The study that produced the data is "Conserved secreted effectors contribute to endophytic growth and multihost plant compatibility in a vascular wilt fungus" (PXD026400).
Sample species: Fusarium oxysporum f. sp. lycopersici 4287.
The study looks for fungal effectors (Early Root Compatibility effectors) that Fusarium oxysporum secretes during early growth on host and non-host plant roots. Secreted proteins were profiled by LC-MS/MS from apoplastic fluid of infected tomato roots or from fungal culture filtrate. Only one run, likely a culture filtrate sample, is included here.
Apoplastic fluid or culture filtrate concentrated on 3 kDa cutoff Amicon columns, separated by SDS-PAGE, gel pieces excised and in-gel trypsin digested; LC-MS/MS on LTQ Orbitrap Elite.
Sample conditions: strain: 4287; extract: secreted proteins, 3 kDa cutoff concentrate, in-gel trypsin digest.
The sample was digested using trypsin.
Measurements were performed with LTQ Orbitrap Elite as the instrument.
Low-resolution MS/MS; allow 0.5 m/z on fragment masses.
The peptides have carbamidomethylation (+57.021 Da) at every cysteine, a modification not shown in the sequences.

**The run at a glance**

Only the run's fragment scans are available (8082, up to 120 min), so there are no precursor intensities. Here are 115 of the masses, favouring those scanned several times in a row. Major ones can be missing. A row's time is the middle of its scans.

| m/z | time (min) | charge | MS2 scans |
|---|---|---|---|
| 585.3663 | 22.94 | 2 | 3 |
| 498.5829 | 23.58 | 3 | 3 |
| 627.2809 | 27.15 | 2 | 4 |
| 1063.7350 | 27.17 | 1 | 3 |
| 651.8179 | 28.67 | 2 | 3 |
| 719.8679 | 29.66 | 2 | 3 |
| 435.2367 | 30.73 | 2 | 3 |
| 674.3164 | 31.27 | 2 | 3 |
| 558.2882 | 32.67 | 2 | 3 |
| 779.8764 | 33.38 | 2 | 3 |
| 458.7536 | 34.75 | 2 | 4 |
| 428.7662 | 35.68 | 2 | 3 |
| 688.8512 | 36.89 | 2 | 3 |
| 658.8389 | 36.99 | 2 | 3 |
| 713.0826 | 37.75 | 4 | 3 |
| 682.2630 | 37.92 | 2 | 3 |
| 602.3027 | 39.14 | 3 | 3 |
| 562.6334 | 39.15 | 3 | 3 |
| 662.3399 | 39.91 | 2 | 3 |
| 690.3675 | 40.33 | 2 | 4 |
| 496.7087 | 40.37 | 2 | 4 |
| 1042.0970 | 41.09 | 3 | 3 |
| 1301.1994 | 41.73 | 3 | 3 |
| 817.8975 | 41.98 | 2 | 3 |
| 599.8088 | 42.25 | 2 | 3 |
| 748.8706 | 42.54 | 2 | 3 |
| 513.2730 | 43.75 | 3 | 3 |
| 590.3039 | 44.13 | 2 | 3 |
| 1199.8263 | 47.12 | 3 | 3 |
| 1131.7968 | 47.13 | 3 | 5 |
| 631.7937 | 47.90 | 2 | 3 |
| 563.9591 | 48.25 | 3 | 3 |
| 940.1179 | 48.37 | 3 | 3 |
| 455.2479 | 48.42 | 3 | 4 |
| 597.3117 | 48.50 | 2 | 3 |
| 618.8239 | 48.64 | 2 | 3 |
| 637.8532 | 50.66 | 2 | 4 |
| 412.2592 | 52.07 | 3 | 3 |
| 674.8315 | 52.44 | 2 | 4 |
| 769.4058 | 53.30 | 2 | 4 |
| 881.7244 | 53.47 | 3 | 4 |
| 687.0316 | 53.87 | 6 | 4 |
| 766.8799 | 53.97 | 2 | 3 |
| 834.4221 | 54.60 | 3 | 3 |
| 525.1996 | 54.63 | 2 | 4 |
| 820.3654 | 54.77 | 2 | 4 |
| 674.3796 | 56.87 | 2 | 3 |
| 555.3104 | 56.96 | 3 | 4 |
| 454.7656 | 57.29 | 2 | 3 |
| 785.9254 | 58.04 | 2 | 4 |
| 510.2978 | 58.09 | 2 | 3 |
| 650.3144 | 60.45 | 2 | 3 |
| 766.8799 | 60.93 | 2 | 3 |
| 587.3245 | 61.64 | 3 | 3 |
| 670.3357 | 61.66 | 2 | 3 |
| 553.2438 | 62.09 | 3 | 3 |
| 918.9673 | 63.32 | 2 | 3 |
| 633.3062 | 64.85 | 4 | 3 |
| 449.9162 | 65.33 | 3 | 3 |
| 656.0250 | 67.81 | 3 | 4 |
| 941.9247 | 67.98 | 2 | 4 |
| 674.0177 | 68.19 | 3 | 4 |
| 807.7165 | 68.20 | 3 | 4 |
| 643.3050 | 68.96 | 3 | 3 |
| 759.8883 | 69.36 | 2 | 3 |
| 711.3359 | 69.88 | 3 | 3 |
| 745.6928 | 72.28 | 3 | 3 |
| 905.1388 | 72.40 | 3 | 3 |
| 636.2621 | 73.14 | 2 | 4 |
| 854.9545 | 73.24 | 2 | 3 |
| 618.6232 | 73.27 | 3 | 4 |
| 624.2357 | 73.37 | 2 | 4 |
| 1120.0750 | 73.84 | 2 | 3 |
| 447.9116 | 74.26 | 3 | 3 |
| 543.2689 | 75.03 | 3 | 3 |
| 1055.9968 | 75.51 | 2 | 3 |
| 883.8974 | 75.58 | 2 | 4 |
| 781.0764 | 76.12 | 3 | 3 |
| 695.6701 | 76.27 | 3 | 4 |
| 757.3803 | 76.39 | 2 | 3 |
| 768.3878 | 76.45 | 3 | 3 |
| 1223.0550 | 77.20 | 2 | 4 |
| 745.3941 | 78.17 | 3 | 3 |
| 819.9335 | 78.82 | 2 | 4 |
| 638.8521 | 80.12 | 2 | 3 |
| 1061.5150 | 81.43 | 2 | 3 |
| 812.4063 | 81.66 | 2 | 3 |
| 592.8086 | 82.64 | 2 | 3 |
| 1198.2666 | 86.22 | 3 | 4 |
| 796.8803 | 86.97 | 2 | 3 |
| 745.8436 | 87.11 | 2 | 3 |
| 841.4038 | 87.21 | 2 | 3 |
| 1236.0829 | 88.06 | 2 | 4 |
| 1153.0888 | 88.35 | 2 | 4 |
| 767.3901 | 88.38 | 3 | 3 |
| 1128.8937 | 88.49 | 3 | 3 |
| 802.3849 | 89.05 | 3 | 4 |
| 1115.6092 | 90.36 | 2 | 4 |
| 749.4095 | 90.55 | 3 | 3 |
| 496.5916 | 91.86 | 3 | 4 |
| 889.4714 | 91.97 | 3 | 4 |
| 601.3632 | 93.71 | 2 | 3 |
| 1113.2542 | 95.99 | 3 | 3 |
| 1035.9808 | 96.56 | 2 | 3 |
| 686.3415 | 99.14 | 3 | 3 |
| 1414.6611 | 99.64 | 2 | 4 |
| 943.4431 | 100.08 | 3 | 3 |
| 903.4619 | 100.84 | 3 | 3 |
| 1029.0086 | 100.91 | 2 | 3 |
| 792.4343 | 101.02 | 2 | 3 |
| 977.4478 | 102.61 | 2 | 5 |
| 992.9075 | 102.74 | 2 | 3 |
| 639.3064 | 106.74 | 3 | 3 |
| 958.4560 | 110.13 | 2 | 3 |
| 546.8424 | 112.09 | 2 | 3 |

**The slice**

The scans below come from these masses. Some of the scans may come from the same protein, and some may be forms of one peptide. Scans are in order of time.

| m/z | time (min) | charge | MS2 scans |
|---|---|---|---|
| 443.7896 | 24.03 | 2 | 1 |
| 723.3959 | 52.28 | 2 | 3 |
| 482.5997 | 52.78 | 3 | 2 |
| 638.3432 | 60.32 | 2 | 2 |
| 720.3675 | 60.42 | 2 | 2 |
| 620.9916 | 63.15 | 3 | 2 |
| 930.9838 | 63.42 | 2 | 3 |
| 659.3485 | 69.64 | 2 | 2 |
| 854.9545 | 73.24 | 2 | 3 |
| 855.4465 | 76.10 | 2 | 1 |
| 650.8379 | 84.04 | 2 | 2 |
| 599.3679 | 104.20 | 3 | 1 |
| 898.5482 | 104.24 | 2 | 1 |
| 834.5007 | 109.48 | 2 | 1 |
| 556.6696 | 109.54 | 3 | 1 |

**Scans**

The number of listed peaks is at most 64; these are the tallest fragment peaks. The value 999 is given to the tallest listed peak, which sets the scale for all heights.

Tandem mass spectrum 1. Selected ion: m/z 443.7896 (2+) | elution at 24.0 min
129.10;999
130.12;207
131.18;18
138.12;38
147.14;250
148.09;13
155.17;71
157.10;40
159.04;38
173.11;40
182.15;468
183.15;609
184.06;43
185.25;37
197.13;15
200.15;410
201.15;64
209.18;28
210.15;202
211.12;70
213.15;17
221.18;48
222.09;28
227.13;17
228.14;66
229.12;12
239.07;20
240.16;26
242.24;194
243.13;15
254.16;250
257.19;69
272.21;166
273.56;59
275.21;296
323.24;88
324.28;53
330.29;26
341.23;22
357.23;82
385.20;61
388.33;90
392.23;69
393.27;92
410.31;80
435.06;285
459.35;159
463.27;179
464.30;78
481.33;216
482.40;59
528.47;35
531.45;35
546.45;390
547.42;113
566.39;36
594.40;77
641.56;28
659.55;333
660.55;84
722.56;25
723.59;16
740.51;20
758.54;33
Peptide call: QVLSALKK - very high, 99%
Source protein: Catalase-peroxidase (katG, A0A8H5ENG7)
Fragment assignments:
- y1, 147.14
- y2, 275.21
- y3, 388.33
- y4, 459.35
- y5, 546.45
- y6, 659.55
- y6^2, 330.29
- y7, 758.54
- b2, 228.14
- b3, 341.23
- y1-18, 129.10
- y2-18, 257.19
- y5-18, 528.47
- b2-18, 210.15
- b3-18, 323.24
- b4-18, 410.31
- b5-18, 481.33
- b6-18, 594.40
- b7-18, 722.56
- a2, 200.15
- prec-18^2, 435.06
- y5+i, 547.42
- y6+i, 660.55

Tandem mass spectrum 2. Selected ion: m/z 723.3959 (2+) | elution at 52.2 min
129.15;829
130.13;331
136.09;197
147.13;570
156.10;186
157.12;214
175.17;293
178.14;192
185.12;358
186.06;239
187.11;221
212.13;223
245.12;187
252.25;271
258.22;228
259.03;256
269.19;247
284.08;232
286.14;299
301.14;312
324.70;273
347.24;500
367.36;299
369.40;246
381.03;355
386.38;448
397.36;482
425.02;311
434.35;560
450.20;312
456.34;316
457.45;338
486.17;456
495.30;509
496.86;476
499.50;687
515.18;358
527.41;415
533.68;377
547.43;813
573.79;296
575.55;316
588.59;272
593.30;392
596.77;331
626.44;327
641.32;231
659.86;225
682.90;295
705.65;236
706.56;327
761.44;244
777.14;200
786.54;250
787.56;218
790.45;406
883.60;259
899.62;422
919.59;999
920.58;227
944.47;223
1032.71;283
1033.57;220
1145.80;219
Peptide call: KGDIIGEADISSLK - very high, 99%
Source protein: Catalase-peroxidase (katG, A0A8H5ENG7)
Fragment assignments:
- y1, 147.13
- y3, 347.24
- y4, 434.35
- y5, 547.43
- y7^2, 367.36
- y9, 919.59
- y10, 1032.71
- y11, 1145.80
- b3, 301.14
- b5, 527.41
- b9, 899.62
- y1-18, 129.15
- y9+i, 920.58
- y10+i, 1033.57

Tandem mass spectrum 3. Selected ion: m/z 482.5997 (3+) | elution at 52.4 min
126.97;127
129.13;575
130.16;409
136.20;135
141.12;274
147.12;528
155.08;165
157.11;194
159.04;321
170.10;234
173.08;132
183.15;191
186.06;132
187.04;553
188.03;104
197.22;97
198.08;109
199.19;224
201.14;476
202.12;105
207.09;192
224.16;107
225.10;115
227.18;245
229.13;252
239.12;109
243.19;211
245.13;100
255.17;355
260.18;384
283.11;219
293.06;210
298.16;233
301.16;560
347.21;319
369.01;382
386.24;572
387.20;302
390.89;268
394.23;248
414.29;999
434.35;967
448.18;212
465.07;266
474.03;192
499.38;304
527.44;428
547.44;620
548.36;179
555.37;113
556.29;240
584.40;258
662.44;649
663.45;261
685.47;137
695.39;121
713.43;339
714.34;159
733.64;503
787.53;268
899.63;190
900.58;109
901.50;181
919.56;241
The same neutral mass as scan 2, in a different charge state and at about the same time. Recurring here: scan 2's b3, b5, b9, y1, y3, y4, y5 and y9.
Peptide call: KGDIIGEADISSLK - very high, 99%
Source protein: Catalase-peroxidase (katG, A0A8H5ENG7)
Fragment assignments:
- y1, 147.12
- y2, 260.18
- y3, 347.21
- y4, 434.35
- y5, 547.44
- y6, 662.44
- y9, 919.56
- b3, 301.16
- b4, 414.29
- b5, 527.44
- b6, 584.40
- b7, 713.43
- b9, 899.63
- y1-18, 129.13
- y2-17, 243.19
- b7-18, 695.39
- y5+i, 548.36
- y6+i, 663.45
- b7+i, 714.34
- b9+i, 900.58

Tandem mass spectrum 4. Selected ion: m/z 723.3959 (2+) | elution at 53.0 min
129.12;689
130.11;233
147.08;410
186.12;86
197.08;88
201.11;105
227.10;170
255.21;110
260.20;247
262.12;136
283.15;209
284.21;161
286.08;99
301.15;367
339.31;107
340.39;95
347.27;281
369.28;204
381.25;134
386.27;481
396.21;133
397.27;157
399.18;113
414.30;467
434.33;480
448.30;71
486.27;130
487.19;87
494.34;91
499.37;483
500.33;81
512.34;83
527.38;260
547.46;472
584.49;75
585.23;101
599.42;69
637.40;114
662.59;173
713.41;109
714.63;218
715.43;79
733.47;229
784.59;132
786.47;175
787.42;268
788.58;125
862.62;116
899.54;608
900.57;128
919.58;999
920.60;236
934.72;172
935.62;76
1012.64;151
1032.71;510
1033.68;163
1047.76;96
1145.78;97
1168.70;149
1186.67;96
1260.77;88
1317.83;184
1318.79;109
Same precursor as scan 2. Shared peaks include scan 2's b9, y1, y3, y4, y5, y9, y10 and y11.
Peptide call: KGDIIGEADISSLK - very high, 99%
Source protein: Catalase-peroxidase (katG, A0A8H5ENG7)
Fragment assignments:
- y1, 147.08
- y2, 260.20
- y3, 347.27
- y4, 434.33
- y5, 547.46
- y7, 733.47
- y8, 862.62
- y9, 919.58
- y10, 1032.71
- y11, 1145.78
- y12, 1260.77
- y13, 1317.83
- b2, 186.12
- b3, 301.15
- b4, 414.30
- b5, 527.38
- b6, 584.49
- b7, 713.41
- b8, 784.59
- b9, 899.54
- b10, 1012.64
- b12, 1186.67
- y1-18, 129.12
- b3-18, 283.15
- b4-18, 396.21
- b4-17, 397.27
- b12-18, 1168.70
- a4, 386.27
- a5, 499.37
- prec-18^2, 714.63
- b9+i, 900.57
- y9+i, 920.60
- y10+i, 1033.68
- y13+i, 1318.79

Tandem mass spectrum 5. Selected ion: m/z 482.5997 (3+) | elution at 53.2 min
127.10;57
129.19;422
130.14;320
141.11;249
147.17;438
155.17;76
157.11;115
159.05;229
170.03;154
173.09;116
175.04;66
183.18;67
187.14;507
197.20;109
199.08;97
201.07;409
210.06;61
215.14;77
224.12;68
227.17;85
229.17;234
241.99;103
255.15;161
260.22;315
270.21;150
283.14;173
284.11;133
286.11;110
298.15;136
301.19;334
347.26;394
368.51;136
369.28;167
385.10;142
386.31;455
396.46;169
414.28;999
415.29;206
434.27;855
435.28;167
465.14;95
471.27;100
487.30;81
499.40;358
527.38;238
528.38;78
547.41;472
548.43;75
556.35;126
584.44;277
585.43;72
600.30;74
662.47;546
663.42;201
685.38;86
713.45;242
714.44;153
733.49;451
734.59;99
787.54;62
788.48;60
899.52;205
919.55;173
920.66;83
Same precursor as scan 3. The peaks in common include scan 3's b9, y1, y2, y3, y4, y5, y6 and y9.
Peptide call: KGDIIGEADISSLK - very high, 99%
Source protein: Catalase-peroxidase (katG, A0A8H5ENG7)
Fragment assignments:
- y1, 147.17
- y2, 260.22
- y3, 347.26
- y4, 434.27
- y5, 547.41
- y6, 662.47
- y7, 733.49
- y9, 919.55
- b3, 301.19
- b4, 414.28
- b5, 527.38
- b6, 584.44
- b7, 713.45
- b9, 899.52
- y1-18, 129.19
- b3-18, 283.14
- a4, 386.31
- a5, 499.40
- b4+i, 415.29
- y4+i, 435.28
- b5+i, 528.38
- y5+i, 548.43
- b6+i, 585.43
- y6+i, 663.42
- y7+i, 734.59
- y9+i, 920.66

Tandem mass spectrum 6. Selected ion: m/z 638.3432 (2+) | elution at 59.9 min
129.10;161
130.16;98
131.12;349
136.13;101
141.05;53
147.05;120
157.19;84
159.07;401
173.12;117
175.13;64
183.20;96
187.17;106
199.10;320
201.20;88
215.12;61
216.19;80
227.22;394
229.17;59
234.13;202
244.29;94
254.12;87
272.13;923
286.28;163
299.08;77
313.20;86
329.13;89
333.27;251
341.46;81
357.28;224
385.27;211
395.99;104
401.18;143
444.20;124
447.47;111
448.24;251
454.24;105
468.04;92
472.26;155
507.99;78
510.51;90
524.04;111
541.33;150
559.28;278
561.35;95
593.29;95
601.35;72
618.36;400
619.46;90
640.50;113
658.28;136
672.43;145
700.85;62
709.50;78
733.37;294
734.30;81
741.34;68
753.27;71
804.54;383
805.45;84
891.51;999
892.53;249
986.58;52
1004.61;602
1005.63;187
Peptide call: SAILSADGLDVSK - very high, 99%
Source protein: Catalase-peroxidase (katG, A0A8H5ENG7)
Fragment assignments:
- y1, 147.05
- y2, 234.13
- y3, 333.27
- y4, 448.24
- y5, 561.35
- y6, 618.36
- y7, 733.37
- y8, 804.54
- y9, 891.51
- y10, 1004.61
- y11^2, 559.28
- b2, 159.07
- b3, 272.13
- b4, 385.27
- b5, 472.26
- b7, 658.28
- y1-18, 129.10
- y2-18, 216.19
- y6-17, 601.35
- y10-18, 986.58
- b2-18, 141.05
- b3-18, 254.12
- b5-18, 454.24
- a2, 131.12
- a3, 244.29
- a4, 357.28
- a5, 444.20
- y6+i, 619.46
- y7+i, 734.30
- y8+i, 805.45
- y9+i, 892.53
- y10+i, 1005.63

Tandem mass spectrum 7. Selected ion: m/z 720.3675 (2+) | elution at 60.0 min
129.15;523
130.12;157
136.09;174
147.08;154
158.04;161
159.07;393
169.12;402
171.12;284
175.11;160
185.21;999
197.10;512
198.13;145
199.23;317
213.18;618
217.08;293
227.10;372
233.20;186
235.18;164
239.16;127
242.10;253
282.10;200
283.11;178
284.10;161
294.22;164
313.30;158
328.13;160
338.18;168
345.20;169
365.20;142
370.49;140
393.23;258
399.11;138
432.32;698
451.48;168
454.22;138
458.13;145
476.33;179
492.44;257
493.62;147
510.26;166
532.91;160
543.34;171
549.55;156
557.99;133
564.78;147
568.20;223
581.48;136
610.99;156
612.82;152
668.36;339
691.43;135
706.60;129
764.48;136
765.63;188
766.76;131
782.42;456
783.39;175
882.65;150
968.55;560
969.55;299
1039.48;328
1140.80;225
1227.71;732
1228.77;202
Peptide call: LVSTAWNSASTFR - very high, 99%
Source protein: Catalase-peroxidase (katG, A0A8H5ENG7)
Fragment assignments:
- y1, 175.11
- y4, 510.26
- y5, 581.48
- y6, 668.36
- y7, 782.42
- y8, 968.55
- y9, 1039.48
- y10, 1140.80
- y11, 1227.71
- b2, 213.18
- y1-17, 158.04
- y7-18, 764.48
- b3-18, 282.10
- b5-18, 454.22
- a2, 185.21
- Imm-W, 159.07
- y7+i, 783.39
- y8+i, 969.55
- y11+i, 1228.77

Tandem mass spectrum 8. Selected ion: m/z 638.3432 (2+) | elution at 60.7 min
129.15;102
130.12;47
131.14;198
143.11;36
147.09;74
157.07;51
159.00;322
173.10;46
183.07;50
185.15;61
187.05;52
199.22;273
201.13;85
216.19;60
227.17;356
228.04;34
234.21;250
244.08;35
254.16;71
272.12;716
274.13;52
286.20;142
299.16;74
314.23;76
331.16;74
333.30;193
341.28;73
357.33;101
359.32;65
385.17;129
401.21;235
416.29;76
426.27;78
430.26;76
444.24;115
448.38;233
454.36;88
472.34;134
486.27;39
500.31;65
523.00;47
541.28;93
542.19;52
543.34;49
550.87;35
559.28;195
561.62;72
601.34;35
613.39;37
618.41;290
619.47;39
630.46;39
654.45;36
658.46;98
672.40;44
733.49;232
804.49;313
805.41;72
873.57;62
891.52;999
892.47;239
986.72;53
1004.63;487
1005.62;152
The same precursor as scan 6. Recurring here: that scan's y3, y4, y6, y7, y8, y9, y10 and y11^2.
Peptide call: SAILSADGLDVSK - very high, 99%
Source protein: Catalase-peroxidase (katG, A0A8H5ENG7)
Fragment assignments:
- y1, 147.09
- y2, 234.21
- y3, 333.30
- y4, 448.38
- y6, 618.41
- y7, 733.49
- y8, 804.49
- y9, 891.52
- y10, 1004.63
- y11^2, 559.28
- b2, 159.00
- b3, 272.12
- b4, 385.17
- b5, 472.34
- b7, 658.46
- y1-18, 129.15
- y2-18, 216.19
- y4-18, 430.26
- y6-17, 601.34
- y9-18, 873.57
- b3-18, 254.16
- b5-18, 454.36
- a2, 131.14
- a4, 357.33
- a7, 630.46
- y6+i, 619.47
- y8+i, 805.41
- y9+i, 892.47
- y10+i, 1005.62

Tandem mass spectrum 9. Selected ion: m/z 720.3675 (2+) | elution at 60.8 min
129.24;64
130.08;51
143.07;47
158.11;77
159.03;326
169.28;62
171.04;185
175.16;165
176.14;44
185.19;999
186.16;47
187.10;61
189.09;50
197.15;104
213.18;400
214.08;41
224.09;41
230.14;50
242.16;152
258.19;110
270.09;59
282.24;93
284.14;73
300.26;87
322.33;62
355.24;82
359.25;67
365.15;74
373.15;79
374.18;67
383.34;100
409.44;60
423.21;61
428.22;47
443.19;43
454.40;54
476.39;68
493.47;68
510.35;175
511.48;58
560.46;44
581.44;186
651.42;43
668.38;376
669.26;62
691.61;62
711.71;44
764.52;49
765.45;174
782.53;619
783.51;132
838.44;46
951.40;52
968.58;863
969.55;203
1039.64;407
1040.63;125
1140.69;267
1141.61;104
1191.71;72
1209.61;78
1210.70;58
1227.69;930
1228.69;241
The same precursor as scan 7. Shared peaks include scan 7's y4, y5, y6, y7, y8, y9, y10 and y11.
Peptide call: LVSTAWNSASTFR - very high, 99%
Source protein: Catalase-peroxidase (katG, A0A8H5ENG7)
Fragment assignments:
- y1, 175.16
- y2, 322.33
- y3, 423.21
- y4, 510.35
- y5, 581.44
- y6, 668.38
- y7, 782.53
- y8, 968.58
- y9, 1039.64
- y10, 1140.69
- y11, 1227.69
- b2, 213.18
- b3, 300.26
- y1-17, 158.11
- y6-17, 651.42
- y7-18, 764.52
- y7-17, 765.45
- y11-18, 1209.61
- b3-18, 282.24
- b4-18, 383.34
- b5-18, 454.40
- a2, 185.19
- Imm-W, 159.03
- y4+i, 511.48
- y6+i, 669.26
- y7+i, 783.51
- y8+i, 969.55
- y9+i, 1040.63
- y10+i, 1141.61
- y11+i, 1228.69

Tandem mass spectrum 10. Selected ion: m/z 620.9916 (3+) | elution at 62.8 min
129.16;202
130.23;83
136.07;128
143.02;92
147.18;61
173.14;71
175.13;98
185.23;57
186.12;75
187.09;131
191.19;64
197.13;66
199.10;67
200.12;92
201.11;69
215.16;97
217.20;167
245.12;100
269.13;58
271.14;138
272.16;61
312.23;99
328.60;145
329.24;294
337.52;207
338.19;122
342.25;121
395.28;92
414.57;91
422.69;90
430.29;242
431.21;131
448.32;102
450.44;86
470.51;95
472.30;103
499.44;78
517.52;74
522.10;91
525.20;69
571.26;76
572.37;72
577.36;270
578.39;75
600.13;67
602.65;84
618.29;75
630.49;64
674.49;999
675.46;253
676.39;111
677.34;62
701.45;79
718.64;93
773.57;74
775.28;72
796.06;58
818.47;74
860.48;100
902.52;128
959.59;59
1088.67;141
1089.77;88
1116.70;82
Peptide call: AAQAAGFKDVEVPFTPGR - very high, 99%
Source protein: Catalase-peroxidase (katG, A0A8H5ENG7)
Fragment assignments:
- y1, 175.13
- y3, 329.24
- y4, 430.29
- y5, 577.36
- y6, 674.49
- y7, 773.57
- y8, 902.52
- y10, 1116.70
- y15^2, 796.06
- b2, 143.02
- b3, 271.14
- b4, 342.25
- b9, 860.48
- b10, 959.59
- b11, 1088.67
- y2-17, 215.16
- y3-17, 312.23
- b5-18, 395.28
- y5+i, 578.39
- y6+i, 675.46
- b11+i, 1089.77

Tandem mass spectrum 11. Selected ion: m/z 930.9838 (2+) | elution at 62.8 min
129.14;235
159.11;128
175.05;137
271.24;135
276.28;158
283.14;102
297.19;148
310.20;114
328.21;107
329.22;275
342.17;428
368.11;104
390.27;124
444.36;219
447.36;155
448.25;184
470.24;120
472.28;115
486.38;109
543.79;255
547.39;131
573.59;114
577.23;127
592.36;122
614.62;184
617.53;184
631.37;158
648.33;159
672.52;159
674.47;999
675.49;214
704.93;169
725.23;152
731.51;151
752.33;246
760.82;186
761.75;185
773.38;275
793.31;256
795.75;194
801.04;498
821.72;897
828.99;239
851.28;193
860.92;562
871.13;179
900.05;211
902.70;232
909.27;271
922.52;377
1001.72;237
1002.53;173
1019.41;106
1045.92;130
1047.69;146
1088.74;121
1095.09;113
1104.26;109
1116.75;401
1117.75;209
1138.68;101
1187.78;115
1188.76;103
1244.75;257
The same neutral mass as scan 10, in a different charge state and at about the same time. Shared peaks include that scan's b11, y1, y3, y5, y6, y7, y8 and y10.
Peptide call: AAQAAGFKDVEVPFTPGR - very high, 99%
Source protein: Catalase-peroxidase (katG, A0A8H5ENG7)
Fragment assignments:
- y1, 175.05
- y3, 329.22
- y5, 577.23
- y6, 674.47
- y7, 773.38
- y8, 902.70
- y9, 1001.72
- y10, 1116.75
- y11, 1244.75
- y13^2, 725.23
- b3, 271.24
- b4, 342.17
- b6, 470.24
- b7, 617.53
- b11, 1088.74
- b12, 1187.78
- y6+i, 675.49
- y9+i, 1002.53
- y10+i, 1117.75
- b12+i, 1188.76

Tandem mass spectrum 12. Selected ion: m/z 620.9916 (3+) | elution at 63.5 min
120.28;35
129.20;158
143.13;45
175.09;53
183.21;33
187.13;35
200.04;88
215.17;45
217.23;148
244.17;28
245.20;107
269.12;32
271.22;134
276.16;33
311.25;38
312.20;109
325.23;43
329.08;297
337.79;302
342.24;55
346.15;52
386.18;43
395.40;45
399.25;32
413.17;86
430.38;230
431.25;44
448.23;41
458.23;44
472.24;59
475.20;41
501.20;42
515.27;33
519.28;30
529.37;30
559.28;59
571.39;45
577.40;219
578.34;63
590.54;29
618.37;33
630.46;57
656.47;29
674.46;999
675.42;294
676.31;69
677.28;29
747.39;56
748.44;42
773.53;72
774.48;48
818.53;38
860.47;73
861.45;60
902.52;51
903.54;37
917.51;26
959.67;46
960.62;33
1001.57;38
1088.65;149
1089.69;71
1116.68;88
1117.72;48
Same precursor as scan 10. Recurring here: that scan's b10, b11, y4, y5, y6, y7, y8 and y10.
Peptide call: AAQAAGFKDVEVPFTPGR - very high, 99%
Source protein: Catalase-peroxidase (katG, A0A8H5ENG7)
Fragment assignments:
- y4, 430.38
- y5, 577.40
- y6, 674.46
- y6^2, 337.79
- y7, 773.53
- y8, 902.52
- y9, 1001.57
- y10, 1116.68
- b2, 143.13
- b3, 271.22
- b4, 342.24
- b5, 413.17
- b9, 860.47
- b10, 959.67
- b11, 1088.65
- y2-17, 215.17
- y3-18, 311.25
- y3-17, 312.20
- y6-18, 656.47
- b4-17, 325.23
- Imm-F, 120.28
- y4+i, 431.25
- y5+i, 578.34
- y6+i, 675.42
- y8+i, 903.54
- b10+i, 960.62
- b11+i, 1089.69
- y10+i, 1117.72

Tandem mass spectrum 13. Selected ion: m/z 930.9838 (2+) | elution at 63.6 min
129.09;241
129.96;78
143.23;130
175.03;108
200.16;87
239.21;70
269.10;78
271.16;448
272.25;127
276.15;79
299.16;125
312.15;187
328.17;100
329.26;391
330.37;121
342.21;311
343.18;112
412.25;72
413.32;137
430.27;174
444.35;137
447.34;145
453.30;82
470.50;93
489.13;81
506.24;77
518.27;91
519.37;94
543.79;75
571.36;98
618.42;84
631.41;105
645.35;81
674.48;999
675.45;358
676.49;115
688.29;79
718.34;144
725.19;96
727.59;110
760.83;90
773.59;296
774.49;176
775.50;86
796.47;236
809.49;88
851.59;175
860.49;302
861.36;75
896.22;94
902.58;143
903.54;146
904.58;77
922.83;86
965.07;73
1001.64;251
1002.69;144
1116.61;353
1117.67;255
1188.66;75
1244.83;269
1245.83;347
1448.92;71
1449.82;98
Same precursor as scan 11. Shared peaks include scan 11's y3, y6, y7, y8, y9, y10, y11 and y13^2.
Peptide call: AAQAAGFKDVEVPFTPGR - very high, 99%
Source protein: Catalase-peroxidase (katG, A0A8H5ENG7)
Fragment assignments:
- y3, 329.26
- y4, 430.27
- y6, 674.48
- y7, 773.59
- y8, 902.58
- y9, 1001.64
- y10, 1116.61
- y11, 1244.83
- y13, 1448.92
- y13^2, 725.19
- b2, 143.23
- b3, 271.16
- b4, 342.21
- b5, 413.32
- b9, 860.49
- y3-17, 312.15
- y4-18, 412.25
- b6-17, 453.30
- b8-18, 727.59
- y6+i, 675.45
- y7+i, 774.49
- b9+i, 861.36
- y9+i, 1002.69
- y10+i, 1117.67

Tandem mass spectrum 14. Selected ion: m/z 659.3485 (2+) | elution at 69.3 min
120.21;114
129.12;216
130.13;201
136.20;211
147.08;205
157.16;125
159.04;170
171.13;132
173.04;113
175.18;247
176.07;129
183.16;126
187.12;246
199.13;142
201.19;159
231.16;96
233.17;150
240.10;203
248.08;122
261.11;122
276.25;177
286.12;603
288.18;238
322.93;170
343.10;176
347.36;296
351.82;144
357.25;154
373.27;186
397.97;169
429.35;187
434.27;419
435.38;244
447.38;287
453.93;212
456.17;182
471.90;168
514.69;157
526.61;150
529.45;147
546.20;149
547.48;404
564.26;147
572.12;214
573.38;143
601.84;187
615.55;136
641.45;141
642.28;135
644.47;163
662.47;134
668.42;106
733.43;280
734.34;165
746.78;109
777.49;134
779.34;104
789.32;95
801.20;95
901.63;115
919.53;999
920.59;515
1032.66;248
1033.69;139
Compared with scan 2, the neutral mass is about 128.09 Da lighter. Shared peaks include scan 2's y1, y3, y4, y5, y9 and y10. Shifted by that mass: scan 2's b3 to 173.04 (b2 here).
Peptide call: GDIIGEADISSLK - very high, 99%
Source protein: Catalase-peroxidase (katG, A0A8H5ENG7)
Fragment assignments:
- y1, 147.08
- y3, 347.36
- y4, 434.27
- y5, 547.48
- y6, 662.47
- y7, 733.43
- y9, 919.53
- y10, 1032.66
- y11^2, 573.38
- b2, 173.04
- b3, 286.12
- b5, 456.17
- y1-18, 129.12
- y7+i, 734.34
- y9+i, 920.59
- y10+i, 1033.69

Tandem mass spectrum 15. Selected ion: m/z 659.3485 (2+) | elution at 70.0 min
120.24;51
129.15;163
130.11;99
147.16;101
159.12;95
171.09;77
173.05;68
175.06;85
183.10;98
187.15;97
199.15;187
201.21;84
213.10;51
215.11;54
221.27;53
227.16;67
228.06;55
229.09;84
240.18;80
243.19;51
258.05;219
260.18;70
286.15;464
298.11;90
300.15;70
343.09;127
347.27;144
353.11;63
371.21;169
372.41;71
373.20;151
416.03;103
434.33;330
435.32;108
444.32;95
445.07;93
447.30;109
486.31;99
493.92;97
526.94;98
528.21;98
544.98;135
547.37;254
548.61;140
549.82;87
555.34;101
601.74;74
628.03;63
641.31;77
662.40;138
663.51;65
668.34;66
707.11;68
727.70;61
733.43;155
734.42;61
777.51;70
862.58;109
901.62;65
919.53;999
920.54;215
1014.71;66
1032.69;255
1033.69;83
The same precursor as scan 14. Recurring here: scan 14's y1, y3, y4, y5, y6, y7, y9 and y10.
Peptide call: GDIIGEADISSLK - very high, 99%
Source protein: Catalase-peroxidase (katG, A0A8H5ENG7)
Fragment assignments:
- y1, 147.16
- y2, 260.18
- y3, 347.27
- y4, 434.33
- y5, 547.37
- y6, 662.40
- y7, 733.43
- y8, 862.58
- y9, 919.53
- y10, 1032.69
- b2, 173.05
- b3, 286.15
- y1-18, 129.15
- y2-17, 243.19
- y9-18, 901.62
- y10-18, 1014.71
- a4, 371.21
- y4+i, 435.32
- y6+i, 663.51
- y7+i, 734.42
- y9+i, 920.54
- y10+i, 1033.69

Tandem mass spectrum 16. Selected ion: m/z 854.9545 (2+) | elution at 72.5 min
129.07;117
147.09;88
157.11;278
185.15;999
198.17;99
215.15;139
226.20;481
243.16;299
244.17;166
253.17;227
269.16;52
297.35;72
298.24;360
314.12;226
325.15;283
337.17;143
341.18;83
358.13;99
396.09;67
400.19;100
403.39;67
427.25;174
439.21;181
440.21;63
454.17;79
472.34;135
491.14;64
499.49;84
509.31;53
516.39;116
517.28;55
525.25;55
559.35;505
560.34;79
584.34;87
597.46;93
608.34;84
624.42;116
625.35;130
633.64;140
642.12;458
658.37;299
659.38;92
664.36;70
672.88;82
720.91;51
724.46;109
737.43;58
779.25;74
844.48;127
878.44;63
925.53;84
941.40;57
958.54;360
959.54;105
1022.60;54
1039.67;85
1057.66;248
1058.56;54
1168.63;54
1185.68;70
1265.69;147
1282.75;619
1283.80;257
Peptide call: IALEPQVNWVSNNPK - very high, 99%
Source protein: Catalase-peroxidase (katG, A0A8H5ENG7)
Fragment assignments:
- y1, 147.09
- y2, 244.17
- y3, 358.13
- y4, 472.34
- y5, 559.35
- y6, 658.37
- y7, 844.48
- y8, 958.54
- y9, 1057.66
- y10, 1185.68
- y11, 1282.75
- y11^2, 642.12
- b2, 185.15
- b3, 298.24
- b4, 427.25
- y1-18, 129.07
- y2-18, 226.20
- y3-17, 341.18
- y8-17, 941.40
- y9-18, 1039.67
- y10-17, 1168.63
- y10-18^2, 584.34
- y11-17, 1265.69
- a2, 157.11
- a6, 624.42
- y5+i, 560.34
- y6+i, 659.38
- y8+i, 959.54
- y9+i, 1058.56
- y11+i, 1283.80

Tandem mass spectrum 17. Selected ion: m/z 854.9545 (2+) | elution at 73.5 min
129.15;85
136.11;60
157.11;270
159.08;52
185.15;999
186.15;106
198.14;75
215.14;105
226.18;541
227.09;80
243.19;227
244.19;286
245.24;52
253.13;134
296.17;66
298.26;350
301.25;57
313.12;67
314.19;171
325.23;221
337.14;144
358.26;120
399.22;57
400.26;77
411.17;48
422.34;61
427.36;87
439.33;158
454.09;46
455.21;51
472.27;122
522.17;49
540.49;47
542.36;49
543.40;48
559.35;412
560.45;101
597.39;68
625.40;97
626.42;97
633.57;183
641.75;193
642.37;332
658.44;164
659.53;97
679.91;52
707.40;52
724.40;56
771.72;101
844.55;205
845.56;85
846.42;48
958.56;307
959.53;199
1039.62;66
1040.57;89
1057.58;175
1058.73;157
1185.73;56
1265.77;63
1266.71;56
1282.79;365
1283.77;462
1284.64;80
The same precursor as scan 16. The peaks in common include that scan's y4, y5, y6, y7, y8, y9, y10 and y11.
Peptide call: IALEPQVNWVSNNPK - very high, 99%
Source protein: Catalase-peroxidase (katG, A0A8H5ENG7)
Fragment assignments:
- y2, 244.19
- y3, 358.26
- y4, 472.27
- y5, 559.35
- y6, 658.44
- y7, 844.55
- y8, 958.56
- y9, 1057.58
- y10, 1185.73
- y11, 1282.79
- b2, 185.15
- b3, 298.26
- b4, 427.36
- y1-18, 129.15
- y2-18, 226.18
- y4-17, 455.21
- y5-17, 542.36
- y9-18, 1039.62
- y9-17, 1040.57
- y11-17, 1265.77
- a2, 157.11
- a4, 399.22
- Imm-W, 159.08
- y5+i, 560.45
- y7+i, 845.56
- y8+i, 959.53
- y11-17+i, 1266.71

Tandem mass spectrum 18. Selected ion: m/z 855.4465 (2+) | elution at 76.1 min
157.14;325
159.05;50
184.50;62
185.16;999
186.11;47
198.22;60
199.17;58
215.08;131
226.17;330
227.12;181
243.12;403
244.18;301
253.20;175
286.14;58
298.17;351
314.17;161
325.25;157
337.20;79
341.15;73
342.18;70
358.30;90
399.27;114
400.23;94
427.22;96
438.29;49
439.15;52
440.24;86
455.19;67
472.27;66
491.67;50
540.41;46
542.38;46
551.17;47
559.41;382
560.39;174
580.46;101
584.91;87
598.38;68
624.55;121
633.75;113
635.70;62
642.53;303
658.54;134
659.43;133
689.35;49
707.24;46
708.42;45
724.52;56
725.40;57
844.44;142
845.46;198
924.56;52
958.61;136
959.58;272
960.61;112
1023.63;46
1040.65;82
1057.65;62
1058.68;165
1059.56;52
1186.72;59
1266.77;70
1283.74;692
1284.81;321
Against scan 16, the neutral mass is about 0.98 Da heavier. Recurring here: scan 16's b3, b4, y3, y4, y5, y6, y7 and y11^2.
Peptide call: IALEPQVN[Deamidated]WVSNNPK - moderate, 70%; else IALEPQ[Deamidated]VNWVSNNPK - very low, 25%
Source protein: Catalase-peroxidase (katG, A0A8H5ENG7)
Fragment assignments, assuming the first:
- y3, 358.30
- y4, 472.27
- y5, 559.41
- y6, 658.54
- y7, 844.44
- y8, 959.58
- y9, 1058.68
- y10, 1186.72
- y11, 1283.74
- y11^2, 642.53
- b2, 185.16
- b3, 298.17
- b4, 427.22
- y2-18, 226.17
- y3-17, 341.15
- y4-17, 455.19
- y5-17, 542.38
- y9-18, 1040.65
- y10-18^2, 584.91
- y11-17, 1266.77
- a2, 157.14
- a4, 399.27
- a6, 624.55
- Imm-W, 159.05
- y5+i, 560.39
- y8+i, 960.61
- y9+i, 1059.56
- y11+i, 1284.81

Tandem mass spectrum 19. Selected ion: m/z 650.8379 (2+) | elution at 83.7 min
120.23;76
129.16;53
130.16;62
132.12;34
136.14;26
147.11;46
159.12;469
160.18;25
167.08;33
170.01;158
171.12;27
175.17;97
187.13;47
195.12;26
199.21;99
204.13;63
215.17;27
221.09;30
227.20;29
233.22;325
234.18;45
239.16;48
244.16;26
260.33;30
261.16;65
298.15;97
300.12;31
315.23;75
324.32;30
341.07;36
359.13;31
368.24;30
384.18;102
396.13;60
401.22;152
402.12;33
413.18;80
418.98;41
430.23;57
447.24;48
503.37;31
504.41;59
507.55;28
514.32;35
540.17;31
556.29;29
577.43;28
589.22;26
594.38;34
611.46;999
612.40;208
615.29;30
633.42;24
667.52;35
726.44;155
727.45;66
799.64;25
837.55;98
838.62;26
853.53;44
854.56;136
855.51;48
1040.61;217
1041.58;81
Peptide call: FIWQDPLPER - very high, 99%
Source protein: Catalase-peroxidase (katG, A0A8H5ENG7)
Fragment assignments:
- y1, 175.17
- y3, 401.22
- y4, 514.32
- y5, 611.46
- y6, 726.44
- y7, 854.56
- y8, 1040.61
- b2, 261.16
- b3, 447.24
- y3-17, 384.18
- y5-17, 594.38
- y7-17, 837.55
- a2, 233.22
- Imm-W, 159.12
- y3+i, 402.12
- y5+i, 612.40
- y6+i, 727.45
- y7-17+i, 838.62
- y7+i, 855.51
- y8+i, 1041.58

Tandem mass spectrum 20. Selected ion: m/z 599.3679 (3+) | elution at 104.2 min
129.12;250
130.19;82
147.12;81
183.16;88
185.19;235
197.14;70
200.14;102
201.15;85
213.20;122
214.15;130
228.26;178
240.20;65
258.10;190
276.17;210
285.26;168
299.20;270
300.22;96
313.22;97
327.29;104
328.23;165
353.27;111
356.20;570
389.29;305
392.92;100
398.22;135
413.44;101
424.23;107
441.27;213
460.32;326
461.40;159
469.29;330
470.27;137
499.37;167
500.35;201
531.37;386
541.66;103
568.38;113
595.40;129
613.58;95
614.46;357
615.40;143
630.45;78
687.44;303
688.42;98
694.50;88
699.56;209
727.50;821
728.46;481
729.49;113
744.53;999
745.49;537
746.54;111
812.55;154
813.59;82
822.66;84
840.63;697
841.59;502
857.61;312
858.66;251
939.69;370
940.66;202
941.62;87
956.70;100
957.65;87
Peptide call: KVSLADLIVLGGVAAIEK - very high, 99%
Source protein: Catalase-peroxidase (katG, A0A8H5ENG7)
Fragment assignments:
- y1, 147.12
- y2, 276.17
- y3, 389.29
- y4, 460.32
- y5, 531.37
- y6, 630.45
- y7, 687.44
- y8, 744.53
- y9, 857.61
- y10, 956.70
- b2, 228.26
- b5, 499.37
- b6, 614.46
- b7, 727.50
- b8, 840.63
- b9, 939.69
- y1-18, 129.12
- a2, 200.14
- a8, 812.55
- b6+i, 615.40
- y7+i, 688.42
- b7+i, 728.46
- y8+i, 745.49
- b9+i, 940.66

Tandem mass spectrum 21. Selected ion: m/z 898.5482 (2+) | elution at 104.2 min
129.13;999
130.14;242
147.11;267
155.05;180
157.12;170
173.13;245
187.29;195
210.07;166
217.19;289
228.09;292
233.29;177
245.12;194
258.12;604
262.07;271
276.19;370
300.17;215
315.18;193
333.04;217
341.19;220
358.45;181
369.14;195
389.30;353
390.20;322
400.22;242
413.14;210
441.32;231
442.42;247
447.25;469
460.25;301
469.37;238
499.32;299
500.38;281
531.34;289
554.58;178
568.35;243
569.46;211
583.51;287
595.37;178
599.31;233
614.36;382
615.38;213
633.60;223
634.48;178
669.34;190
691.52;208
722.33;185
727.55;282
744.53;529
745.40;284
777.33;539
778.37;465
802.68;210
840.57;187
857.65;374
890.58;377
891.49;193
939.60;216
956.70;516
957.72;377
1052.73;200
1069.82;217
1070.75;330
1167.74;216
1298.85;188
The same neutral mass as scan 20, at another charge and at about the same time. The peaks in common include scan 20's y1, y2, y3, y4, y5, y8, y9 and y10.
Peptide call: KVSLADLIVLGGVAAIEK - very high, 99%
Source protein: Catalase-peroxidase (katG, A0A8H5ENG7)
Fragment assignments:
- y1, 147.11
- y2, 276.19
- y3, 389.30
- y4, 460.25
- y5, 531.34
- y8, 744.53
- y9, 857.65
- y10, 956.70
- y11, 1069.82
- b2, 228.09
- b3, 315.18
- b5, 499.32
- b6, 614.36
- b7, 727.55
- b8, 840.57
- b9, 939.60
- b10, 1052.73
- b13^2, 633.60
- y1-18, 129.13
- b2-18, 210.07
- a4, 400.22
- y7-18 or b14^2, 669.34
- y8+i, 745.40
- y10+i, 957.72

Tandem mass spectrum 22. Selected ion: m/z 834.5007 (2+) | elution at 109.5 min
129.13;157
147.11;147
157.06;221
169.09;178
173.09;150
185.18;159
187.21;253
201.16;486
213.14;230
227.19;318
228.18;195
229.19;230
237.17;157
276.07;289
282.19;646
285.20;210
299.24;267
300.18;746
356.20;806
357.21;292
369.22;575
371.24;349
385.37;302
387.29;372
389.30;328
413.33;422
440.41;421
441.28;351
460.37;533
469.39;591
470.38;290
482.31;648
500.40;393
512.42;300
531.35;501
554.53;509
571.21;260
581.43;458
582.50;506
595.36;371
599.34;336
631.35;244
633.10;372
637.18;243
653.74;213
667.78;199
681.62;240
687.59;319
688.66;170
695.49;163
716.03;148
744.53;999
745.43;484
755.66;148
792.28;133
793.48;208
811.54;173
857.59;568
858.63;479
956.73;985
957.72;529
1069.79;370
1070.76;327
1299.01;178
Compared with scan 21, the neutral mass is about 128.09 Da lighter. The peaks in common include scan 21's y1, y3, y4, y5, y8, y9, y10 and y11. Shifted by that mass: scan 21's b3 to 187.21 (b2 here), b5 to 371.24 (b4 here), b7 to 599.34 (b6 here), b9 to 811.54 (b8 here).
Peptide call: VSLADLIVLGGVAAIEK - very high, 99%
Source protein: Catalase-peroxidase (katG, A0A8H5ENG7)
Fragment assignments:
- y1, 147.11
- y3, 389.30
- y4, 460.37
- y5, 531.35
- y7, 687.59
- y8, 744.53
- y9, 857.59
- y10, 956.73
- y11, 1069.79
- b2, 187.21
- b3, 300.18
- b4, 371.24
- b6, 599.34
- b8, 811.54
- y1-18, 129.13
- b2-18, 169.09
- b3-18, 282.19
- b6-18, 581.43
- b7-17, 695.49
- b8-18, 793.48
- y7+i, 688.66
- y8+i, 745.43
- y10+i, 957.72

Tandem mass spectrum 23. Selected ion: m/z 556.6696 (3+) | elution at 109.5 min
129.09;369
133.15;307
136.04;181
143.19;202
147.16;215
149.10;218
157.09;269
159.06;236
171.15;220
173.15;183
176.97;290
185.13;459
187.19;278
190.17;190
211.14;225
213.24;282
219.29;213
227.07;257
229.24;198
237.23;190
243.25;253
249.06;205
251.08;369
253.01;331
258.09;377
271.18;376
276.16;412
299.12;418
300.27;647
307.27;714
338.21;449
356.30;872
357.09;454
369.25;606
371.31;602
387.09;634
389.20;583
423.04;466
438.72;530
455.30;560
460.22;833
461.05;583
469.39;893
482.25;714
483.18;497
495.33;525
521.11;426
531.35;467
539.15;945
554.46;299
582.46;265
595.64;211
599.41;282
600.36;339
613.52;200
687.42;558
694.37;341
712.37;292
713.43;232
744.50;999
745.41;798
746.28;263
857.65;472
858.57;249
Same neutral mass as scan 22, in a different charge state and at about the same time. The peaks in common include that scan's b6, y1, y3, y4, y5, y7, y8 and y9.
Peptide call: VSLADLIVLGGVAAIEK - very high, 99%
Source protein: Catalase-peroxidase (katG, A0A8H5ENG7)
Fragment assignments:
- y1, 147.16
- y2, 276.16
- y3, 389.20
- y4, 460.22
- y5, 531.35
- y7, 687.42
- y8, 744.50
- y9, 857.65
- b2, 187.19
- b3, 300.27
- b4, 371.31
- b6, 599.41
- b7, 712.37
- y9+i, 858.57

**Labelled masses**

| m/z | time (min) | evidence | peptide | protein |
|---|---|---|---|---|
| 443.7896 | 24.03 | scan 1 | QVLSALKK | katG |
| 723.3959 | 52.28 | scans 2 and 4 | KGDIIGEADISSLK | katG |
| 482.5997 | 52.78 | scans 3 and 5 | KGDIIGEADISSLK | katG |
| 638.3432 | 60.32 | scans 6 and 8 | SAILSADGLDVSK | katG |
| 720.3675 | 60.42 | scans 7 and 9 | LVSTAWNSASTFR | katG |
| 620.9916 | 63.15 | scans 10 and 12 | AAQAAGFKDVEVPFTPGR | katG |
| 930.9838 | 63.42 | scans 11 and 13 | AAQAAGFKDVEVPFTPGR | katG |
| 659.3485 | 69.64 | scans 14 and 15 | GDIIGEADISSLK | katG |
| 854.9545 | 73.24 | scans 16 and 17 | IALEPQVNWVSNNPK | katG |
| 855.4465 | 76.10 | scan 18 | IALEPQVN[Deamidated]WVSNNPK (site uncertain) | katG |
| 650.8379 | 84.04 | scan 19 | FIWQDPLPER | katG |
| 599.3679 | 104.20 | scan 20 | KVSLADLIVLGGVAAIEK | katG |
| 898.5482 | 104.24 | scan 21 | KVSLADLIVLGGVAAIEK | katG |
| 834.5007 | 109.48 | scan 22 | VSLADLIVLGGVAAIEK | katG |
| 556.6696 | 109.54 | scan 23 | VSLADLIVLGGVAAIEK | katG |

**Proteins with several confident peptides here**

- Scans 1, 2, 3, 4, 5, 6, 7, 8, 9, 10, 11, 12, 13, 14, 15, 16, 17, 18, 19, 20, 21, 22 and 23: 10 peptides of Catalase-peroxidase (katG, A0A8H5ENG7). These scans cover residues 469-518, 531-545, 549-556 and 569-604 of its 777 residues.